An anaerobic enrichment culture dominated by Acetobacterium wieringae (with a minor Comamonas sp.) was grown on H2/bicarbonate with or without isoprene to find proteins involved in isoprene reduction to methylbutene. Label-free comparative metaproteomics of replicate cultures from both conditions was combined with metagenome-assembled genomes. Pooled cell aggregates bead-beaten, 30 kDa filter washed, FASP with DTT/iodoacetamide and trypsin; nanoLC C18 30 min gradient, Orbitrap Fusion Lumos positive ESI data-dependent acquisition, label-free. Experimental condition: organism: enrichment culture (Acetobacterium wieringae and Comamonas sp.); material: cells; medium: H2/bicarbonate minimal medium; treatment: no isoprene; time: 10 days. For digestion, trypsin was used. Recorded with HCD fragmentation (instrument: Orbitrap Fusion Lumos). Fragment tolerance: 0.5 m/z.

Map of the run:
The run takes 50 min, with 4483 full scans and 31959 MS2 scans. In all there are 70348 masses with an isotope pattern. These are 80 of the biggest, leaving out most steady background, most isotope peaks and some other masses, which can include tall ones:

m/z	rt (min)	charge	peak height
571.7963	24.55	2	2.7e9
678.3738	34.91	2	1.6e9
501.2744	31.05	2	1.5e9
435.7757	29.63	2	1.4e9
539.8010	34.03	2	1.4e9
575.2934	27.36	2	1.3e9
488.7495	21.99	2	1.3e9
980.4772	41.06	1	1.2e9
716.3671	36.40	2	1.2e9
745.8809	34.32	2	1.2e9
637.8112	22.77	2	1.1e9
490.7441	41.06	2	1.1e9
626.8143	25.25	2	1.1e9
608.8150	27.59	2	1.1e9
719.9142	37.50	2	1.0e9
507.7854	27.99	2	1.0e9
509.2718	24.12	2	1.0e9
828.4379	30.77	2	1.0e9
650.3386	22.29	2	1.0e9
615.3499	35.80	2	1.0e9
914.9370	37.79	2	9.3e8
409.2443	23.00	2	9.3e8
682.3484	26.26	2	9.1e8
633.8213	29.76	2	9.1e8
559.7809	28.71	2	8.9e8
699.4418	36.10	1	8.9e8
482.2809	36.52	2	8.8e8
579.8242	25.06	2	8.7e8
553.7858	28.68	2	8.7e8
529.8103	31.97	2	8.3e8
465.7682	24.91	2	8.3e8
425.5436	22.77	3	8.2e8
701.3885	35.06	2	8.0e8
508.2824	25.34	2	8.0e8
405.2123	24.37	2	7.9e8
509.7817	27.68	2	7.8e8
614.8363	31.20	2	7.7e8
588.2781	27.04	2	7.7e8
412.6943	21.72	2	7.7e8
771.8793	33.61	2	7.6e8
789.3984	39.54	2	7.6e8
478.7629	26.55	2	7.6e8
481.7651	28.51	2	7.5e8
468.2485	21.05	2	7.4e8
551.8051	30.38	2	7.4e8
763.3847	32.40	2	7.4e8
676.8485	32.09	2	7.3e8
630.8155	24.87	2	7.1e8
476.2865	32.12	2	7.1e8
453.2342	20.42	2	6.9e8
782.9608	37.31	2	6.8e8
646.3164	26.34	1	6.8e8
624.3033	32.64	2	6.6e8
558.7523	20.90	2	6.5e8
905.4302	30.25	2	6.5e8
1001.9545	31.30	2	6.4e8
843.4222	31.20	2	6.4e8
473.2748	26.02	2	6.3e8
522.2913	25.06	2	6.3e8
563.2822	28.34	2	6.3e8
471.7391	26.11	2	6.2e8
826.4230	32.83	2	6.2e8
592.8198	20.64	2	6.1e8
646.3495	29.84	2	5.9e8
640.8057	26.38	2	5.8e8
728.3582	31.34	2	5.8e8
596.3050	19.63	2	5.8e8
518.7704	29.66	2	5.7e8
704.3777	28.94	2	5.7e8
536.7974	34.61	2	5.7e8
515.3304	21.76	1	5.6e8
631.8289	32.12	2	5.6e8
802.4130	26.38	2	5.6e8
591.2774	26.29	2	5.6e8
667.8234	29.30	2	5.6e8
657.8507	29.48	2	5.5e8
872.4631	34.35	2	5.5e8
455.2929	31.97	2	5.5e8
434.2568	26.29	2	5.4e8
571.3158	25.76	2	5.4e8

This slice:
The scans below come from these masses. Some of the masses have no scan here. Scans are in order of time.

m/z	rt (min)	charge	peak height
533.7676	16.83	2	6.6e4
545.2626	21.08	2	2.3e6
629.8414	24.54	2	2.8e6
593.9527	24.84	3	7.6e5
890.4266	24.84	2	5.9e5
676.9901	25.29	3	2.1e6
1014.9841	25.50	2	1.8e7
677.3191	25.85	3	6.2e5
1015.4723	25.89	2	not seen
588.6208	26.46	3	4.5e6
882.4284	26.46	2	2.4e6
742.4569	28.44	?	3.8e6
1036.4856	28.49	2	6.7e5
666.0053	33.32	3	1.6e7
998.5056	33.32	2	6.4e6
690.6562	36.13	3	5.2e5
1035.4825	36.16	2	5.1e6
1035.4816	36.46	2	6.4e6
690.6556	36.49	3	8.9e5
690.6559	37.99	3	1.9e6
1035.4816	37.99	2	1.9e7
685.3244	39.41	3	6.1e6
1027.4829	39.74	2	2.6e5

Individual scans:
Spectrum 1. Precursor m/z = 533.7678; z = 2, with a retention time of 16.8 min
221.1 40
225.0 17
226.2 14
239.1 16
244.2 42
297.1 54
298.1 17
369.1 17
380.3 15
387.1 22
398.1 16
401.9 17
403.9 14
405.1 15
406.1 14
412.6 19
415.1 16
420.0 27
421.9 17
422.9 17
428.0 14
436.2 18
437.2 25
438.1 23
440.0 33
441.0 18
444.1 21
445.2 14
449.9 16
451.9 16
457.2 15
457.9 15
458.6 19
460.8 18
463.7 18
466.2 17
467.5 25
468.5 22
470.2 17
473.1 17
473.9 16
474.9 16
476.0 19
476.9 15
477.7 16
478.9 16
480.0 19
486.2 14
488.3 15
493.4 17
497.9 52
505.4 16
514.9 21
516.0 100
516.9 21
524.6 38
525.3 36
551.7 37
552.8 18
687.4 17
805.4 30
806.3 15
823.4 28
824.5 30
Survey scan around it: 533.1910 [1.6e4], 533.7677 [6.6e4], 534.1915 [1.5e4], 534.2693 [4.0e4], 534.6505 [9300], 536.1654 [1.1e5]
Candidate: GGQHGEKEPK, strong
Assignments: [(244.2, "y2"), (524.6, "prec-H2O²⁺"), (824.5, "y7"), (805.4, "b8-H2O"), (823.4, "b8"), (437.2, "b5"), (687.4, "y6"), (225.0, "b3-H2O"), (806.3, "b8-H2O isotope"), (380.3, "b4")]

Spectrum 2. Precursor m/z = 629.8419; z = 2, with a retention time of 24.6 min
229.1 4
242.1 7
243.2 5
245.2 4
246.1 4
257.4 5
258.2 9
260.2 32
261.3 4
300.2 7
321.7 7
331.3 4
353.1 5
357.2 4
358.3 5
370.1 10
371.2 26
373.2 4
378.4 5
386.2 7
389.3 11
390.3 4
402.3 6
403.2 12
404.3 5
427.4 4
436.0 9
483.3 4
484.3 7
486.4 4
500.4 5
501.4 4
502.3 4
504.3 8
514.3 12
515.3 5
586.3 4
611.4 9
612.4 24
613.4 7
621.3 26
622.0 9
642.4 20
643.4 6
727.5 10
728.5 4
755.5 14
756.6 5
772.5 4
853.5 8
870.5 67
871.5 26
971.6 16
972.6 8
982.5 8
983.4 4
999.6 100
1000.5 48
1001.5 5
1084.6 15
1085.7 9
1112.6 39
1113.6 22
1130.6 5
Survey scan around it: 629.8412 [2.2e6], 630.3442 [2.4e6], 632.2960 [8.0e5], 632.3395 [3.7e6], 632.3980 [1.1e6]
Candidate: RTQQQLDELK, very strong
Assignments: [(999.6, "b8"), (870.5, "b7"), (1000.5, "b8 isotope"), (1112.6, "b9"), (260.2, "y2"), (871.5, "b7 isotope"), (371.2, "y3-H2O"), (1113.6, "b9 isotope"), (642.4, "b5"), (1084.6, "y9-H2O or a9"), (755.5, "b6"), (514.3, "b4"), (389.3, "y3"), (727.5, "a6 or y6-H2O"), (258.2, "b2"), (436.0, "b7²⁺"), (504.3, "y4"), (982.5, "b8-NH3"), (853.5, "b7-NH3"), (386.2, "b3"), (242.1, "y2-H2O"), (643.4, "b5 isotope"), (756.6, "b6 isotope"), (515.3, "b4 isotope"), (358.3, "a3"), (373.2, "y6²⁺"), (983.4, "b8-NH3 isotope"), (390.3, "y3 isotope")]

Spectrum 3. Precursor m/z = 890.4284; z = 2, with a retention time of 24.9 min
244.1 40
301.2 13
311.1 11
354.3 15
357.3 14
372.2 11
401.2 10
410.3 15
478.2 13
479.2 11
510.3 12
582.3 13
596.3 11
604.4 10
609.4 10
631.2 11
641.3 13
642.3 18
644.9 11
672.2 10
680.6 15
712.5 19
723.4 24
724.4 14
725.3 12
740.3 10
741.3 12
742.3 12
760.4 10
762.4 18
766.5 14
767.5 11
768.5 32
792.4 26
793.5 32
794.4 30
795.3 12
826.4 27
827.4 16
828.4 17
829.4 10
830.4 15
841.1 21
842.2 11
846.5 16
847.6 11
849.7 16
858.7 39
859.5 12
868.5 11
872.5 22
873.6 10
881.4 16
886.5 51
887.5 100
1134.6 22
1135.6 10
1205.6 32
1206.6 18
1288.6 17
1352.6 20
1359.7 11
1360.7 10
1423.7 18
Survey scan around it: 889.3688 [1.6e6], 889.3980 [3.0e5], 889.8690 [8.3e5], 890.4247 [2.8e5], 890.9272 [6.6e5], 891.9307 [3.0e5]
Candidate: ENIAM(ox)AETTKAEEAQK, strong
Assignments: [(887.5, "y8-NH3"), (886.5, "y8-H2O"), (244.1, "b2"), (1205.6, "y11"), (1134.6, "y10"), (1352.6, "y12"), (712.5, "y13²⁺"), (1423.7, "y13"), (1206.6, "y11 isotope"), (1288.6, "b12-NH3"), (881.4, "prec-H2O²⁺"), (410.3, "b4-H2O"), (357.3, "b3"), (1135.6, "y10 isotope"), (604.4, "y5")]

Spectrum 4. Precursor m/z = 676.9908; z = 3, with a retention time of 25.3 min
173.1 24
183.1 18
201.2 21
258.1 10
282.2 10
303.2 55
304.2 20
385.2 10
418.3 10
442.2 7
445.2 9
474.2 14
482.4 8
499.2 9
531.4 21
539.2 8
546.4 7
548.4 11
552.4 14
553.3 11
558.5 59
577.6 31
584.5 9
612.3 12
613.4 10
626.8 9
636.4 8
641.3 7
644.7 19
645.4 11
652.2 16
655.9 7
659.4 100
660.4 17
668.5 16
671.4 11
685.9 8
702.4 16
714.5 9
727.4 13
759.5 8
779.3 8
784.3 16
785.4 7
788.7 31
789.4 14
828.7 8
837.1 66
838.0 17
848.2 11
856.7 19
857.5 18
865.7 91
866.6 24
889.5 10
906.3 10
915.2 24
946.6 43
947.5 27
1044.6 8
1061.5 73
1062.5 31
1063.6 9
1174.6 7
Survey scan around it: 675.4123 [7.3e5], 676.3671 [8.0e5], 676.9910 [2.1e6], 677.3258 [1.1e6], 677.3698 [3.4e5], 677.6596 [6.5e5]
Candidate: VTVGPGDDNIDGTGANKDQR, very strong
Assignments: [(865.7, "y17²⁺"), (1061.5, "y10"), (837.1, "y16²⁺"), (558.5, "y16³⁺"), (303.2, "y2"), (946.6, "y9"), (788.7, "y15²⁺"), (577.6, "y17³⁺"), (1062.5, "y10 isotope"), (947.5, "y9 isotope"), (173.1, "a2"), (915.2, "y18²⁺"), (531.4, "y10²⁺"), (201.2, "b2"), (183.1, "b2-H2O"), (660.4, "y5"), (702.4, "y13²⁺"), (612.3, "b13-H2O²⁺"), (282.2, "b3-H2O"), (418.3, "y3"), (889.5, "y8"), (779.3, "y15-H2O²⁺"), (546.4, "y4"), (1174.6, "y11")]

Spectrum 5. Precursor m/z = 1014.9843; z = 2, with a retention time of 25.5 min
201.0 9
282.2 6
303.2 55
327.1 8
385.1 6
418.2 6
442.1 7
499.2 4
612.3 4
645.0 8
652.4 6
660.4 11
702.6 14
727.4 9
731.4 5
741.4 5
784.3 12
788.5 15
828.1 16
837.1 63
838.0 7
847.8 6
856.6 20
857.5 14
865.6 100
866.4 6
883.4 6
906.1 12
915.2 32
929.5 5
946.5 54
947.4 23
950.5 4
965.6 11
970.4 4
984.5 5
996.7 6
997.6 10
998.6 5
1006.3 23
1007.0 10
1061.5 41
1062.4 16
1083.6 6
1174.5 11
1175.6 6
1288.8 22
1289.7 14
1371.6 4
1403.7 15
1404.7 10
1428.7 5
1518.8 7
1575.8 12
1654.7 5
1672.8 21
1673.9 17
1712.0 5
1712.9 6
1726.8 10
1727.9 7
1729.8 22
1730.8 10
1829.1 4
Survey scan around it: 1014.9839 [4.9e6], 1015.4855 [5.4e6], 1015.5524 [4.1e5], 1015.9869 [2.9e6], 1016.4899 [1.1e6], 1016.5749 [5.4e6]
Same neutral mass as scan 4, in a different charge state and at about the same time. The peaks in common include scan 4's y5, y9, y10, y11, y13²⁺, y16²⁺, y17²⁺ and y18²⁺.
Candidate: VTVGPGDDNIDGTGANKDQR, very strong
Assignments: [(865.6, "y17²⁺"), (837.1, "y16²⁺"), (303.2, "y2"), (946.5, "y9"), (1061.5, "y10"), (915.2, "y18²⁺"), (1006.3, "prec-H2O²⁺"), (947.4, "y9 isotope"), (1288.8, "y12"), (1729.8, "y17"), (1672.8, "y16"), (856.6, "y17-H2O²⁺"), (1673.9, "y16 isotope"), (1062.4, "y10 isotope"), (828.1, "y16-H2O²⁺"), (1403.7, "y13"), (788.5, "y7 or y15²⁺"), (1289.7, "y12 isotope"), (702.6, "y13²⁺"), (1575.8, "y15"), (906.1, "y18-H2O²⁺"), (965.6, "y19²⁺"), (660.4, "y5"), (1174.5, "y11"), (1730.8, "y17 isotope"), (1404.7, "y13 isotope"), (1726.8, "b18"), (201.0, "b2"), (645.0, "y12²⁺"), (1518.8, "y14"), (1727.9, "b18 isotope"), (1175.6, "y11 isotope"), (418.2, "y3"), (1712.9, "y17-NH3"), (282.2, "b3-H2O"), (1083.6, "b11"), (1654.7, "y16-H2O"), (929.5, "y9-NH3"), (731.4, "y6"), (741.4, "b8"), (950.5, "b10-H2O")]

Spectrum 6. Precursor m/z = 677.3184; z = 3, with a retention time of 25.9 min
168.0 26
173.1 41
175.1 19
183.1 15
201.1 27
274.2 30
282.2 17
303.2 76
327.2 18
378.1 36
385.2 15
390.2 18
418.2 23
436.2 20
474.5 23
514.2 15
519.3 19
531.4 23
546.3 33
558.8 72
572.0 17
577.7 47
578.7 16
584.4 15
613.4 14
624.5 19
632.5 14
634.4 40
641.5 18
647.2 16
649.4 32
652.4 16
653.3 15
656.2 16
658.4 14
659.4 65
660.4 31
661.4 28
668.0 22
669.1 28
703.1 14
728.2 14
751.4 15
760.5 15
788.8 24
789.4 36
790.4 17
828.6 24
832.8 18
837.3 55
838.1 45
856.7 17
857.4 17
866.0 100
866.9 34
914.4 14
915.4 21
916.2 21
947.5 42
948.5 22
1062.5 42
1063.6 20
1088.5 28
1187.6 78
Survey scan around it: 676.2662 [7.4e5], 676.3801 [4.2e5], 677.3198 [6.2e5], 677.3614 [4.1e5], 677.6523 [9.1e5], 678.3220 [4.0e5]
Compared with scan 5, this peptide measures about 0.98 Da heavier. Recurring here: scan 5's b2, y2, y3, y16²⁺, y17²⁺ and y18²⁺.
Candidate: VTVGPGDDNIDGTGAN(deam)KDQR, strong
Assignments: [(866.0, "y17²⁺"), (303.2, "y2"), (558.8, "y16³⁺"), (837.3, "y16²⁺"), (577.7, "y17³⁺"), (947.5, "y9"), (1062.5, "y10"), (173.1, "a2"), (789.4, "y7"), (546.3, "y4"), (201.1, "b2"), (788.8, "y15²⁺"), (474.5, "y9²⁺"), (418.2, "y3"), (948.5, "y9 isotope"), (915.4, "y18²⁺"), (436.2, "b5-H2O"), (1063.6, "y10 isotope"), (175.1, "y1"), (790.4, "y7 isotope"), (282.2, "b3-H2O"), (760.5, "y14²⁺"), (183.1, "b2-H2O"), (751.4, "y14-H2O²⁺"), (703.1, "y13²⁺")]

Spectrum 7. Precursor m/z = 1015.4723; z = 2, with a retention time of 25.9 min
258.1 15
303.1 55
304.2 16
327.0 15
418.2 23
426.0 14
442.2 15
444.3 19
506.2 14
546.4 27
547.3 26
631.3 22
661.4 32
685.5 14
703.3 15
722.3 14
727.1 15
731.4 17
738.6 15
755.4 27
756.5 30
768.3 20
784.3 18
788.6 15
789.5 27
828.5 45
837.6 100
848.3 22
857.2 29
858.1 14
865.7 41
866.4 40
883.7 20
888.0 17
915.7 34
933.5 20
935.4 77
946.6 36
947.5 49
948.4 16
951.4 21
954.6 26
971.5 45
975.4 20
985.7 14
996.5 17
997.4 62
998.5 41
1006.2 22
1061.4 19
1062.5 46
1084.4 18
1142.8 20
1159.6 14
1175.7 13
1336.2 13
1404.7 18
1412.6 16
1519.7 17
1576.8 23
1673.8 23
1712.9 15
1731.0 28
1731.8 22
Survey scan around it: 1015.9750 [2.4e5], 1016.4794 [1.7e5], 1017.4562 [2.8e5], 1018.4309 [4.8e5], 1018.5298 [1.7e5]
The same neutral mass as scan 6, in a different charge state and at about the same time. The peaks in common include scan 6's y3, y4, y7, y9, y10, y16²⁺, y17²⁺ and y18²⁺.
Candidate: VTVGPGDDNIDGTGAN(deam)KDQR, moderate
Assignments: [(837.6, "y16²⁺"), (303.1, "y2"), (947.5, "y9"), (1062.5, "y10"), (828.5, "y16-H2O²⁺"), (865.7, "y17²⁺"), (915.7, "y18²⁺"), (661.4, "y5"), (789.5, "y7"), (546.4, "y4"), (1576.8, "y15"), (418.2, "y3"), (1673.8, "y16"), (951.4, "b10-NH3"), (1404.7, "y13"), (1519.7, "y14"), (948.4, "y9 isotope"), (1712.9, "y17-H2O"), (1175.7, "y11")]

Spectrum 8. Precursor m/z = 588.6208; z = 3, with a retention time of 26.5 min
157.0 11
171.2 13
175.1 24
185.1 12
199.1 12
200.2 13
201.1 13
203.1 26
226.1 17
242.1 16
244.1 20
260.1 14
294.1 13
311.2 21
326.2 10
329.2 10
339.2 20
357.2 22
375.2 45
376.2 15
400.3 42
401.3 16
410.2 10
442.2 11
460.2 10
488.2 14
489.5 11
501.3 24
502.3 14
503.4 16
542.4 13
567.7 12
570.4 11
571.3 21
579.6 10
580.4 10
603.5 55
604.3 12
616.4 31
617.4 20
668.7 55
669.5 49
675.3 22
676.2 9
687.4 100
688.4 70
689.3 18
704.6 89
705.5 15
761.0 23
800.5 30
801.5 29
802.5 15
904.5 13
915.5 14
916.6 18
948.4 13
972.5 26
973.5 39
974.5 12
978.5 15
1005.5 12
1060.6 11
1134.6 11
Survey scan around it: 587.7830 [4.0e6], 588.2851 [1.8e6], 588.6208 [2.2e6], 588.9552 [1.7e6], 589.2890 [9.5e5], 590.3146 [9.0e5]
Against scan 3, this peptide measures about 16.00 Da lighter. Shared peaks include scan 3's b2, b3 and y10. Moved by the same mass, divided by the ion's charge: that scan's y13²⁺ to 704.6.
Candidate: ENIAMAETTKAEEAQK, very strong
Assignments: [(704.6, "y13²⁺"), (668.7, "y12²⁺"), (603.5, "y11²⁺"), (800.5, "b15-H2O²⁺"), (761.0, "y14²⁺"), (675.3, "y6"), (357.2, "b3"), (339.2, "b3-H2O"), (244.1, "b2"), (226.1, "b2-H2O"), (503.4, "y9²⁺"), (904.5, "y8"), (1005.5, "y9"), (567.7, "y10²⁺"), (1134.6, "y10"), (329.2, "a3 or y3-NH3"), (410.2, "b4-H2O"), (676.2, "y6 isotope")]

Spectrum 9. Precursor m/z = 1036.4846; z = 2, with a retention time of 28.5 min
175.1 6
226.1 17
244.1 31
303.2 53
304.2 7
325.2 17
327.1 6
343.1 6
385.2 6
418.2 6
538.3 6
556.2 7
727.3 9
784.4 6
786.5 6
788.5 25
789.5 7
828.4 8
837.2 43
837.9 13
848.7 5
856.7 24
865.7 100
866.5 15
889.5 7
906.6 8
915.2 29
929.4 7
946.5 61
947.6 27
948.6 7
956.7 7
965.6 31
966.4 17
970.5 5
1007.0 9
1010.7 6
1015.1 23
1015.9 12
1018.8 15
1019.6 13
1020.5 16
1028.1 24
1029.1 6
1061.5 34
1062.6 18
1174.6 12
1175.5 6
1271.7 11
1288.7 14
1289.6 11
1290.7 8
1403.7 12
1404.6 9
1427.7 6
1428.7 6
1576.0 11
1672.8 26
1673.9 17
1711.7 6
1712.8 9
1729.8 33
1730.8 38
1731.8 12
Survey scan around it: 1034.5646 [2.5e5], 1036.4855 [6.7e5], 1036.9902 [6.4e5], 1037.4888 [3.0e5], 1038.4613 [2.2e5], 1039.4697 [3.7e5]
Against scan 5, this peptide measures about 43.00 Da heavier. The peaks in common include that scan's y12, y13, y16, y16²⁺, y17, y17²⁺, y18²⁺ and y19²⁺. Moved by the same mass: scan 5's b2 to 244.1, b8 to 784.4.
Candidate: (carb)-VTVGPGDDNIDGTGANKDQR, strong
Assignments: [(865.7, "y17²⁺"), (946.5, "y9"), (303.2, "y2"), (837.2, "y16²⁺"), (1730.8, "y17 isotope"), (1061.5, "y10"), (1729.8, "y17"), (965.6, "y19²⁺"), (244.1, "b2"), (915.2, "y18²⁺"), (947.6, "y9 isotope"), (1672.8, "y16"), (788.5, "y7 or y15²⁺"), (1062.6, "y10 isotope"), (226.1, "b2-H2O"), (325.2, "b3-H2O"), (1673.9, "y16 isotope"), (1288.7, "y12"), (1174.6, "y11"), (1403.7, "y13"), (1271.7, "y12-NH3"), (1289.6, "y12 isotope"), (1712.8, "y17-NH3"), (1404.6, "y13 isotope"), (929.4, "y9-NH3"), (889.5, "y8"), (956.7, "y19-H2O²⁺"), (1711.7, "y17-H2O"), (784.4, "b8"), (175.1, "y1"), (418.2, "y3"), (1175.5, "y11 isotope"), (343.1, "b3")]

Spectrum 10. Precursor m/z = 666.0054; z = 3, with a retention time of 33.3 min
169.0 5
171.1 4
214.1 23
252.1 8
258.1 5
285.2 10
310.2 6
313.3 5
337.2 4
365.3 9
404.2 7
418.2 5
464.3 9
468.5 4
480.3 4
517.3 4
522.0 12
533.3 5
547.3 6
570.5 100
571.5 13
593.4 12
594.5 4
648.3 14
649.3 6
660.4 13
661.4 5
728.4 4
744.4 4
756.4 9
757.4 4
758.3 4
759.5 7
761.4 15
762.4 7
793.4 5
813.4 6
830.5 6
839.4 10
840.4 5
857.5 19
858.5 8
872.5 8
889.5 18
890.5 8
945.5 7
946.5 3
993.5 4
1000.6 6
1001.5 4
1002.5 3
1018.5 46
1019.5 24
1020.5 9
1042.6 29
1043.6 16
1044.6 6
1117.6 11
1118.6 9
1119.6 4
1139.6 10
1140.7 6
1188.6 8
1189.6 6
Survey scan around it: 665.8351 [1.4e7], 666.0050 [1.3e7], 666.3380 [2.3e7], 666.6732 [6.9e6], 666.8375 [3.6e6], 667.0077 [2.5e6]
Candidate: GGHIVEYTPPDAVIEAAEK, very strong
Assignments: [(570.5, "y11²⁺"), (1042.6, "y10"), (857.5, "b8"), (1043.6, "y10 isotope"), (522.0, "y10²⁺"), (593.4, "b6"), (839.4, "b8-H2O"), (1139.6, "y11"), (756.4, "b7"), (464.3, "b5"), (365.3, "b4"), (252.1, "b3"), (858.5, "b8 isotope"), (945.5, "y9"), (759.5, "y7"), (830.5, "y8"), (547.3, "y5"), (1140.7, "y11 isotope"), (418.2, "y4"), (258.1, "y2-H2O"), (840.4, "b8-H2O isotope"), (337.2, "a4"), (757.4, "b7 isotope"), (594.5, "b6 isotope"), (728.4, "a7"), (946.5, "y9 isotope")]

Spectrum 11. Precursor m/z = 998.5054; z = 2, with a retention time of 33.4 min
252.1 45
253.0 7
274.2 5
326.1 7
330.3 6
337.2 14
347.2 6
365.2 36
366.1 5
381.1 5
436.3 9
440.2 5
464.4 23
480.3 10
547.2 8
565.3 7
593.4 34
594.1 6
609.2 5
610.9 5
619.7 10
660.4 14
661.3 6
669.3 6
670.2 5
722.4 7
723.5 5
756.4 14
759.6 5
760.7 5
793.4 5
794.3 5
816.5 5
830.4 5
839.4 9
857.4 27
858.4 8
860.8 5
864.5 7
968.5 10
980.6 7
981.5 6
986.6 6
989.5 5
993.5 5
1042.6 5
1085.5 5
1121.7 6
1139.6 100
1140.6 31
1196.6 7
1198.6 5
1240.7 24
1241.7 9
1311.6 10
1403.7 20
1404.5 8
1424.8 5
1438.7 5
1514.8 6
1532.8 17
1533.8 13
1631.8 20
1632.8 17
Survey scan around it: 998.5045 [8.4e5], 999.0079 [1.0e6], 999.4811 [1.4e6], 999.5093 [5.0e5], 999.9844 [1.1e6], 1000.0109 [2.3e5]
The same neutral mass as scan 10, at another charge and at about the same time. Shared peaks include scan 10's b6, b7, b8, y5, y7, y8, y10 and y11.
Candidate: GGHIVEYTPPDAVIEAAEK, very strong
Assignments: [(1139.6, "y11"), (252.1, "b3"), (365.2, "b4"), (593.4, "b6"), (1140.6, "y11 isotope"), (857.4, "b8"), (1240.7, "y12"), (464.4, "b5"), (1631.8, "y15"), (1403.7, "y13"), (1632.8, "y15 isotope"), (1532.8, "y14"), (756.4, "b7"), (337.2, "a4"), (660.4, "y6"), (1533.8, "y14 isotope"), (839.4, "b8-H2O"), (1241.7, "y12 isotope"), (436.3, "a5"), (858.4, "b8 isotope"), (1404.5, "y13 isotope"), (547.2, "y5"), (565.3, "a6"), (1514.8, "y14-H2O"), (661.3, "y6 isotope"), (1121.7, "y11-H2O"), (330.3, "y3-NH3"), (1042.6, "y10"), (830.4, "y8"), (759.6, "y7"), (366.1, "b4 isotope"), (989.5, "prec-H2O²⁺")]

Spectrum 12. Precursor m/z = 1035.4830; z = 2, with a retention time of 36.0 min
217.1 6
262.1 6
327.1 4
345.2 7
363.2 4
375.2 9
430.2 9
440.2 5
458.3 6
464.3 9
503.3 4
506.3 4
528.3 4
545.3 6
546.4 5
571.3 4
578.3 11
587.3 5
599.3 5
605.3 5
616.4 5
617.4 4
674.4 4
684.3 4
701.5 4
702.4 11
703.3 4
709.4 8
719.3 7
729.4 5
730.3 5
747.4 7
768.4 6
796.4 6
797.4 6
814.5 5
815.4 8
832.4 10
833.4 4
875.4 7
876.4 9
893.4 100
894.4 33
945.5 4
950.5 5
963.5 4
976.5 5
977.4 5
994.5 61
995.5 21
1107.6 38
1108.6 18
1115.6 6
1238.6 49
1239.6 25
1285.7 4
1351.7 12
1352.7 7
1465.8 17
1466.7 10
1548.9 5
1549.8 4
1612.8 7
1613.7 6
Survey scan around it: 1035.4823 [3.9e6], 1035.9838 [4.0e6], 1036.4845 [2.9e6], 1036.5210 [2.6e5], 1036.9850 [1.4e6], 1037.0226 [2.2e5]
Candidate: SEAGLM(ox)NLMLTPSMNTSEK, very strong
Assignments: [(893.4, "y8"), (994.5, "y9"), (1238.6, "y11"), (1107.6, "y10"), (894.4, "y8 isotope"), (1239.6, "y11 isotope"), (995.5, "y9 isotope"), (1108.6, "y10 isotope"), (1465.8, "y13"), (1351.7, "y12"), (702.4, "b7-NH3"), (578.3, "y5"), (1466.7, "y13 isotope"), (832.4, "b8"), (876.4, "y8-NH3"), (430.2, "a5"), (464.3, "y4"), (815.4, "b8-NH3"), (709.4, "y6"), (875.4, "y8-H2O"), (719.3, "b7"), (1612.8, "y14"), (1352.7, "y12 isotope"), (1613.7, "y14 isotope"), (796.4, "y7"), (458.3, "b5"), (217.1, "b2"), (545.3, "y10-H2O²⁺"), (440.2, "b5-H2O"), (814.5, "b8-H2O"), (587.3, "b6-H2O"), (605.3, "b6"), (976.5, "y9-H2O"), (833.4, "b8 isotope"), (363.2, "y3"), (703.3, "b7-NH3 isotope"), (963.5, "b9"), (327.1, "b4-H2O"), (945.5, "b9-H2O")]

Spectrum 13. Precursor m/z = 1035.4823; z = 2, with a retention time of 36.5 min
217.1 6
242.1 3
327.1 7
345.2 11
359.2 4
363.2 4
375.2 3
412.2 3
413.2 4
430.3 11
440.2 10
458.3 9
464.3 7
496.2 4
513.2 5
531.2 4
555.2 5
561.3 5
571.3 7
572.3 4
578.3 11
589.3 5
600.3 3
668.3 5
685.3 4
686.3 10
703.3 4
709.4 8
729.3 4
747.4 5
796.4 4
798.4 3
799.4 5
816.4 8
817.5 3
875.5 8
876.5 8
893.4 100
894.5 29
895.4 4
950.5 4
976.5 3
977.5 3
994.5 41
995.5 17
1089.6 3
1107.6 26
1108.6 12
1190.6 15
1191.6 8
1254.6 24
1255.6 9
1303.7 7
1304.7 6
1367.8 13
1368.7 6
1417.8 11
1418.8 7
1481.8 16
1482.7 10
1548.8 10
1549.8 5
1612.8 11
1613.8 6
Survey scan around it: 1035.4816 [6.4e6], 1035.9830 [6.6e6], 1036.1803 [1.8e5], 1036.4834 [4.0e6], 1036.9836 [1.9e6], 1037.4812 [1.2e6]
The same precursor as scan 12 and at about the same time. A modification may sit on another residue here, which would move the fragments between the two sites. Shared peaks include that scan's y4, y5, y6, y7, y8, y9, y10 and y14.
Candidate: SEAGLMNLM(ox)LTPSMNTSEK, very strong
Assignments: [(893.4, "y8"), (994.5, "y9"), (894.5, "y8 isotope"), (1107.6, "y10"), (1254.6, "y11"), (995.5, "y9 isotope"), (1481.8, "y13"), (1367.8, "y12"), (1108.6, "y10 isotope"), (1612.8, "y14"), (430.3, "a5"), (345.2, "b4"), (578.3, "y5"), (440.2, "b5-H2O"), (686.3, "b7-NH3"), (1482.7, "y13 isotope"), (458.3, "b5"), (1255.6, "y11 isotope"), (709.4, "y6"), (876.5, "y8-NH3"), (875.5, "y8-H2O"), (816.4, "b8"), (571.3, "b6-H2O"), (327.1, "b4-H2O"), (464.3, "y4"), (217.1, "b2"), (1613.8, "y14 isotope"), (1368.7, "y12 isotope"), (799.4, "b8-NH3"), (589.3, "b6"), (363.2, "y3"), (796.4, "y7"), (685.3, "b7-H2O"), (703.3, "b7"), (976.5, "y9-H2O"), (1089.6, "y10-H2O"), (798.4, "b8-H2O"), (817.5, "b8 isotope")]

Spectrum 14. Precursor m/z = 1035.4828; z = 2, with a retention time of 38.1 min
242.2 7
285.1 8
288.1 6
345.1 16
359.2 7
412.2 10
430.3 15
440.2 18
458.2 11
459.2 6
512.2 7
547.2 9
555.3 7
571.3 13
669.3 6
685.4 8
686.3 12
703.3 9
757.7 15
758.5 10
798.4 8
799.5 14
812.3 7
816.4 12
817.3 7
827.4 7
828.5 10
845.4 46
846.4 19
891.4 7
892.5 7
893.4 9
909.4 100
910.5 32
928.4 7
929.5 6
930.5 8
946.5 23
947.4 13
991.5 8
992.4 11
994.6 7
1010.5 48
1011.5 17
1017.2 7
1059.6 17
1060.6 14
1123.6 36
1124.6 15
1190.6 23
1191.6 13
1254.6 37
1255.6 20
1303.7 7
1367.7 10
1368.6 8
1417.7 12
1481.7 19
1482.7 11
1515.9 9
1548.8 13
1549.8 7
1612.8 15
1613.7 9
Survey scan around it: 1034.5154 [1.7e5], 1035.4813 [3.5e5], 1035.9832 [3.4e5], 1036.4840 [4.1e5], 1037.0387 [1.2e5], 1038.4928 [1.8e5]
The same precursor as scan 13, but 2 min later. A modification may sit on another residue here, which would move the fragments between the two sites. Recurring here: that scan's b4, b5, b7, b8, y11, y12, y13 and y14.
Candidate: SEAGLMNLMLTPSM(ox)NTSEK, very strong
Assignments: [(909.4, "y8"), (1010.5, "y9"), (1254.6, "y11"), (1123.6, "y10"), (910.5, "y8 isotope"), (1255.6, "y11 isotope"), (1481.7, "y13"), (440.2, "b5-H2O"), (1011.5, "y9 isotope"), (345.1, "b4"), (430.3, "a5"), (1124.6, "y10 isotope"), (1612.8, "y14"), (799.5, "b8-NH3"), (1060.6, "b10"), (571.3, "b6-H2O"), (686.3, "b7-NH3"), (816.4, "b8"), (1482.7, "y13 isotope"), (458.2, "b5"), (992.4, "y9-H2O or y18²⁺"), (1367.7, "y12"), (703.3, "b7"), (1613.7, "y14 isotope"), (1368.6, "y12 isotope"), (930.5, "b9-NH3"), (798.4, "b8-H2O"), (685.4, "b7-H2O"), (891.4, "y8-H2O"), (812.3, "y7"), (817.3, "b8 isotope"), (288.1, "b3")]

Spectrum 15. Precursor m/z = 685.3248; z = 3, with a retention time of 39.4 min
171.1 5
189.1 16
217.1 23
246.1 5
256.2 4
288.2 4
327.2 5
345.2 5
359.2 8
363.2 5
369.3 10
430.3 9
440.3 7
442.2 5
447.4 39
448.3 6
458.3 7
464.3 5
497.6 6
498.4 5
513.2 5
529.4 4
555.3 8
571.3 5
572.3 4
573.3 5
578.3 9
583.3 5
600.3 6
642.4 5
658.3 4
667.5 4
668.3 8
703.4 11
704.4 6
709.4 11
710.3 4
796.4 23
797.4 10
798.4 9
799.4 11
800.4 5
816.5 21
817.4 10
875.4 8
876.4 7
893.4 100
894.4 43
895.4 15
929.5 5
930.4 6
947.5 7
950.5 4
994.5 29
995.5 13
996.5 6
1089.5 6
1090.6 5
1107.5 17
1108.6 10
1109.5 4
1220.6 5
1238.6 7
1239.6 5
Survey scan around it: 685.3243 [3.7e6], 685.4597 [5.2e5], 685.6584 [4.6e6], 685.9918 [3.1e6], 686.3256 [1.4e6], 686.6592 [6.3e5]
Compared with scan 13, the neutral mass is about 16.00 Da lighter. The peaks in common include that scan's y3, y4, y5, y6, y7, y8, y9 and y10. Moved by the same mass: scan 13's y11 to 1238.6.
Candidate: SEAGLMNLMLTPSMNTSEK, very strong
Assignments: [(893.4, "y8"), (894.4, "y8 isotope"), (447.4, "y8²⁺"), (994.5, "y9"), (796.4, "y7"), (217.1, "b2"), (816.5, "b8"), (1107.5, "y10"), (189.1, "a2"), (995.5, "y9 isotope"), (703.4, "b7"), (709.4, "y6"), (1108.6, "y10 isotope"), (817.4, "b8 isotope"), (797.4, "y7 isotope"), (578.3, "y5"), (430.3, "a5"), (875.4, "y8-H2O"), (458.3, "b5"), (440.3, "b5-H2O"), (947.5, "b9"), (1238.6, "y11"), (930.4, "b9-NH3"), (704.4, "b7 isotope"), (1089.5, "y10-H2O"), (327.2, "b4-H2O"), (464.3, "y4"), (1239.6, "y11 isotope"), (929.5, "b9-H2O"), (363.2, "y3"), (1220.6, "y11-H2O"), (571.3, "b6-H2O"), (288.2, "b3"), (710.3, "y6 isotope")]

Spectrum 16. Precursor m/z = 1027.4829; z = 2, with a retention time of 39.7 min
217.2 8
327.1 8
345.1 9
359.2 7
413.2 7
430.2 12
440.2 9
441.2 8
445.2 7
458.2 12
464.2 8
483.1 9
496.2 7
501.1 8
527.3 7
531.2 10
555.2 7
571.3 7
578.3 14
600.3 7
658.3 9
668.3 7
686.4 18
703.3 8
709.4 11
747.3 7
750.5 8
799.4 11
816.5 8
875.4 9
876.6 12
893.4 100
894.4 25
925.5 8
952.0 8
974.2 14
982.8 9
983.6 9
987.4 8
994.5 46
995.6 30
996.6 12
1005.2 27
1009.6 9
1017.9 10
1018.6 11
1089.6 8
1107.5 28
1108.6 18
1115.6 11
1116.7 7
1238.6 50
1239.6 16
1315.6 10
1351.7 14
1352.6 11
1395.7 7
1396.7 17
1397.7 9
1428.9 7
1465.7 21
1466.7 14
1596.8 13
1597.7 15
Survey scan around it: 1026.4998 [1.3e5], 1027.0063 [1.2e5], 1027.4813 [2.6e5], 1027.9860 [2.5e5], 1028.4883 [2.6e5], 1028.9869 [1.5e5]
The same neutral mass as scan 15, in a different charge state and at about the same time. The peaks in common include scan 15's b8, y4, y5, y6, y8, y9, y10 and y11.
Candidate: SEAGLMNLMLTPSMNTSEK, very strong
Assignments: [(893.4, "y8"), (1238.6, "y11"), (994.5, "y9"), (995.6, "y9 isotope"), (1107.5, "y10"), (894.4, "y8 isotope"), (1465.7, "y13"), (686.4, "b7-NH3"), (1108.6, "y10 isotope"), (1239.6, "y11 isotope"), (1597.7, "y14 isotope"), (1466.7, "y13 isotope"), (1351.7, "y12"), (578.3, "y5"), (1596.8, "y14"), (430.2, "a5"), (458.2, "b5"), (1352.6, "y12 isotope"), (1018.6, "prec-H2O²⁺"), (709.4, "y6"), (875.4, "y8-H2O"), (440.2, "b5-H2O"), (345.1, "b4"), (703.3, "b7"), (327.1, "b4-H2O"), (217.2, "b2"), (816.5, "b8"), (1089.6, "y10-H2O"), (464.2, "y4"), (571.3, "b6-H2O")]

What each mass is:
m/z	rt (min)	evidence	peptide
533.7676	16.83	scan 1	GGQHGEKEPK
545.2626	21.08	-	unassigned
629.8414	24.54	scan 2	RTQQQLDELK
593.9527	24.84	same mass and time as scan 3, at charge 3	ENIAM(ox)AETTKAEEAQK
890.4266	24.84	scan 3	ENIAM(ox)AETTKAEEAQK
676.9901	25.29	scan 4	VTVGPGDDNIDGTGANKDQR
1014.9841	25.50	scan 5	VTVGPGDDNIDGTGANKDQR
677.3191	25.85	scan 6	VTVGPGDDNIDGTGAN(deam)KDQR
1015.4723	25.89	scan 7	VTVGPGDDNIDGTGAN(deam)KDQR (uncertain)
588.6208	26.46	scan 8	ENIAMAETTKAEEAQK
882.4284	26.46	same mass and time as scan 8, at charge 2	ENIAMAETTKAEEAQK
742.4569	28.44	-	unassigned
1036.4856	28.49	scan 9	(carb)-VTVGPGDDNIDGTGANKDQR
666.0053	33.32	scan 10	GGHIVEYTPPDAVIEAAEK
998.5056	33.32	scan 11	GGHIVEYTPPDAVIEAAEK
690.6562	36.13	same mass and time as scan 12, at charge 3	SEAGLM(ox)NLMLTPSMNTSEK
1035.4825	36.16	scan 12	SEAGLM(ox)NLMLTPSMNTSEK
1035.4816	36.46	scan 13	SEAGLMNLM(ox)LTPSMNTSEK
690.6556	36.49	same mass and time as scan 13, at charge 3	SEAGLMNLM(ox)LTPSMNTSEK
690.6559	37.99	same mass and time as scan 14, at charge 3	SEAGLMNLMLTPSM(ox)NTSEK
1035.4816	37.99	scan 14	SEAGLMNLMLTPSM(ox)NTSEK
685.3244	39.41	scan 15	SEAGLMNLMLTPSMNTSEK
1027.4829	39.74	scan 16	SEAGLMNLMLTPSMNTSEK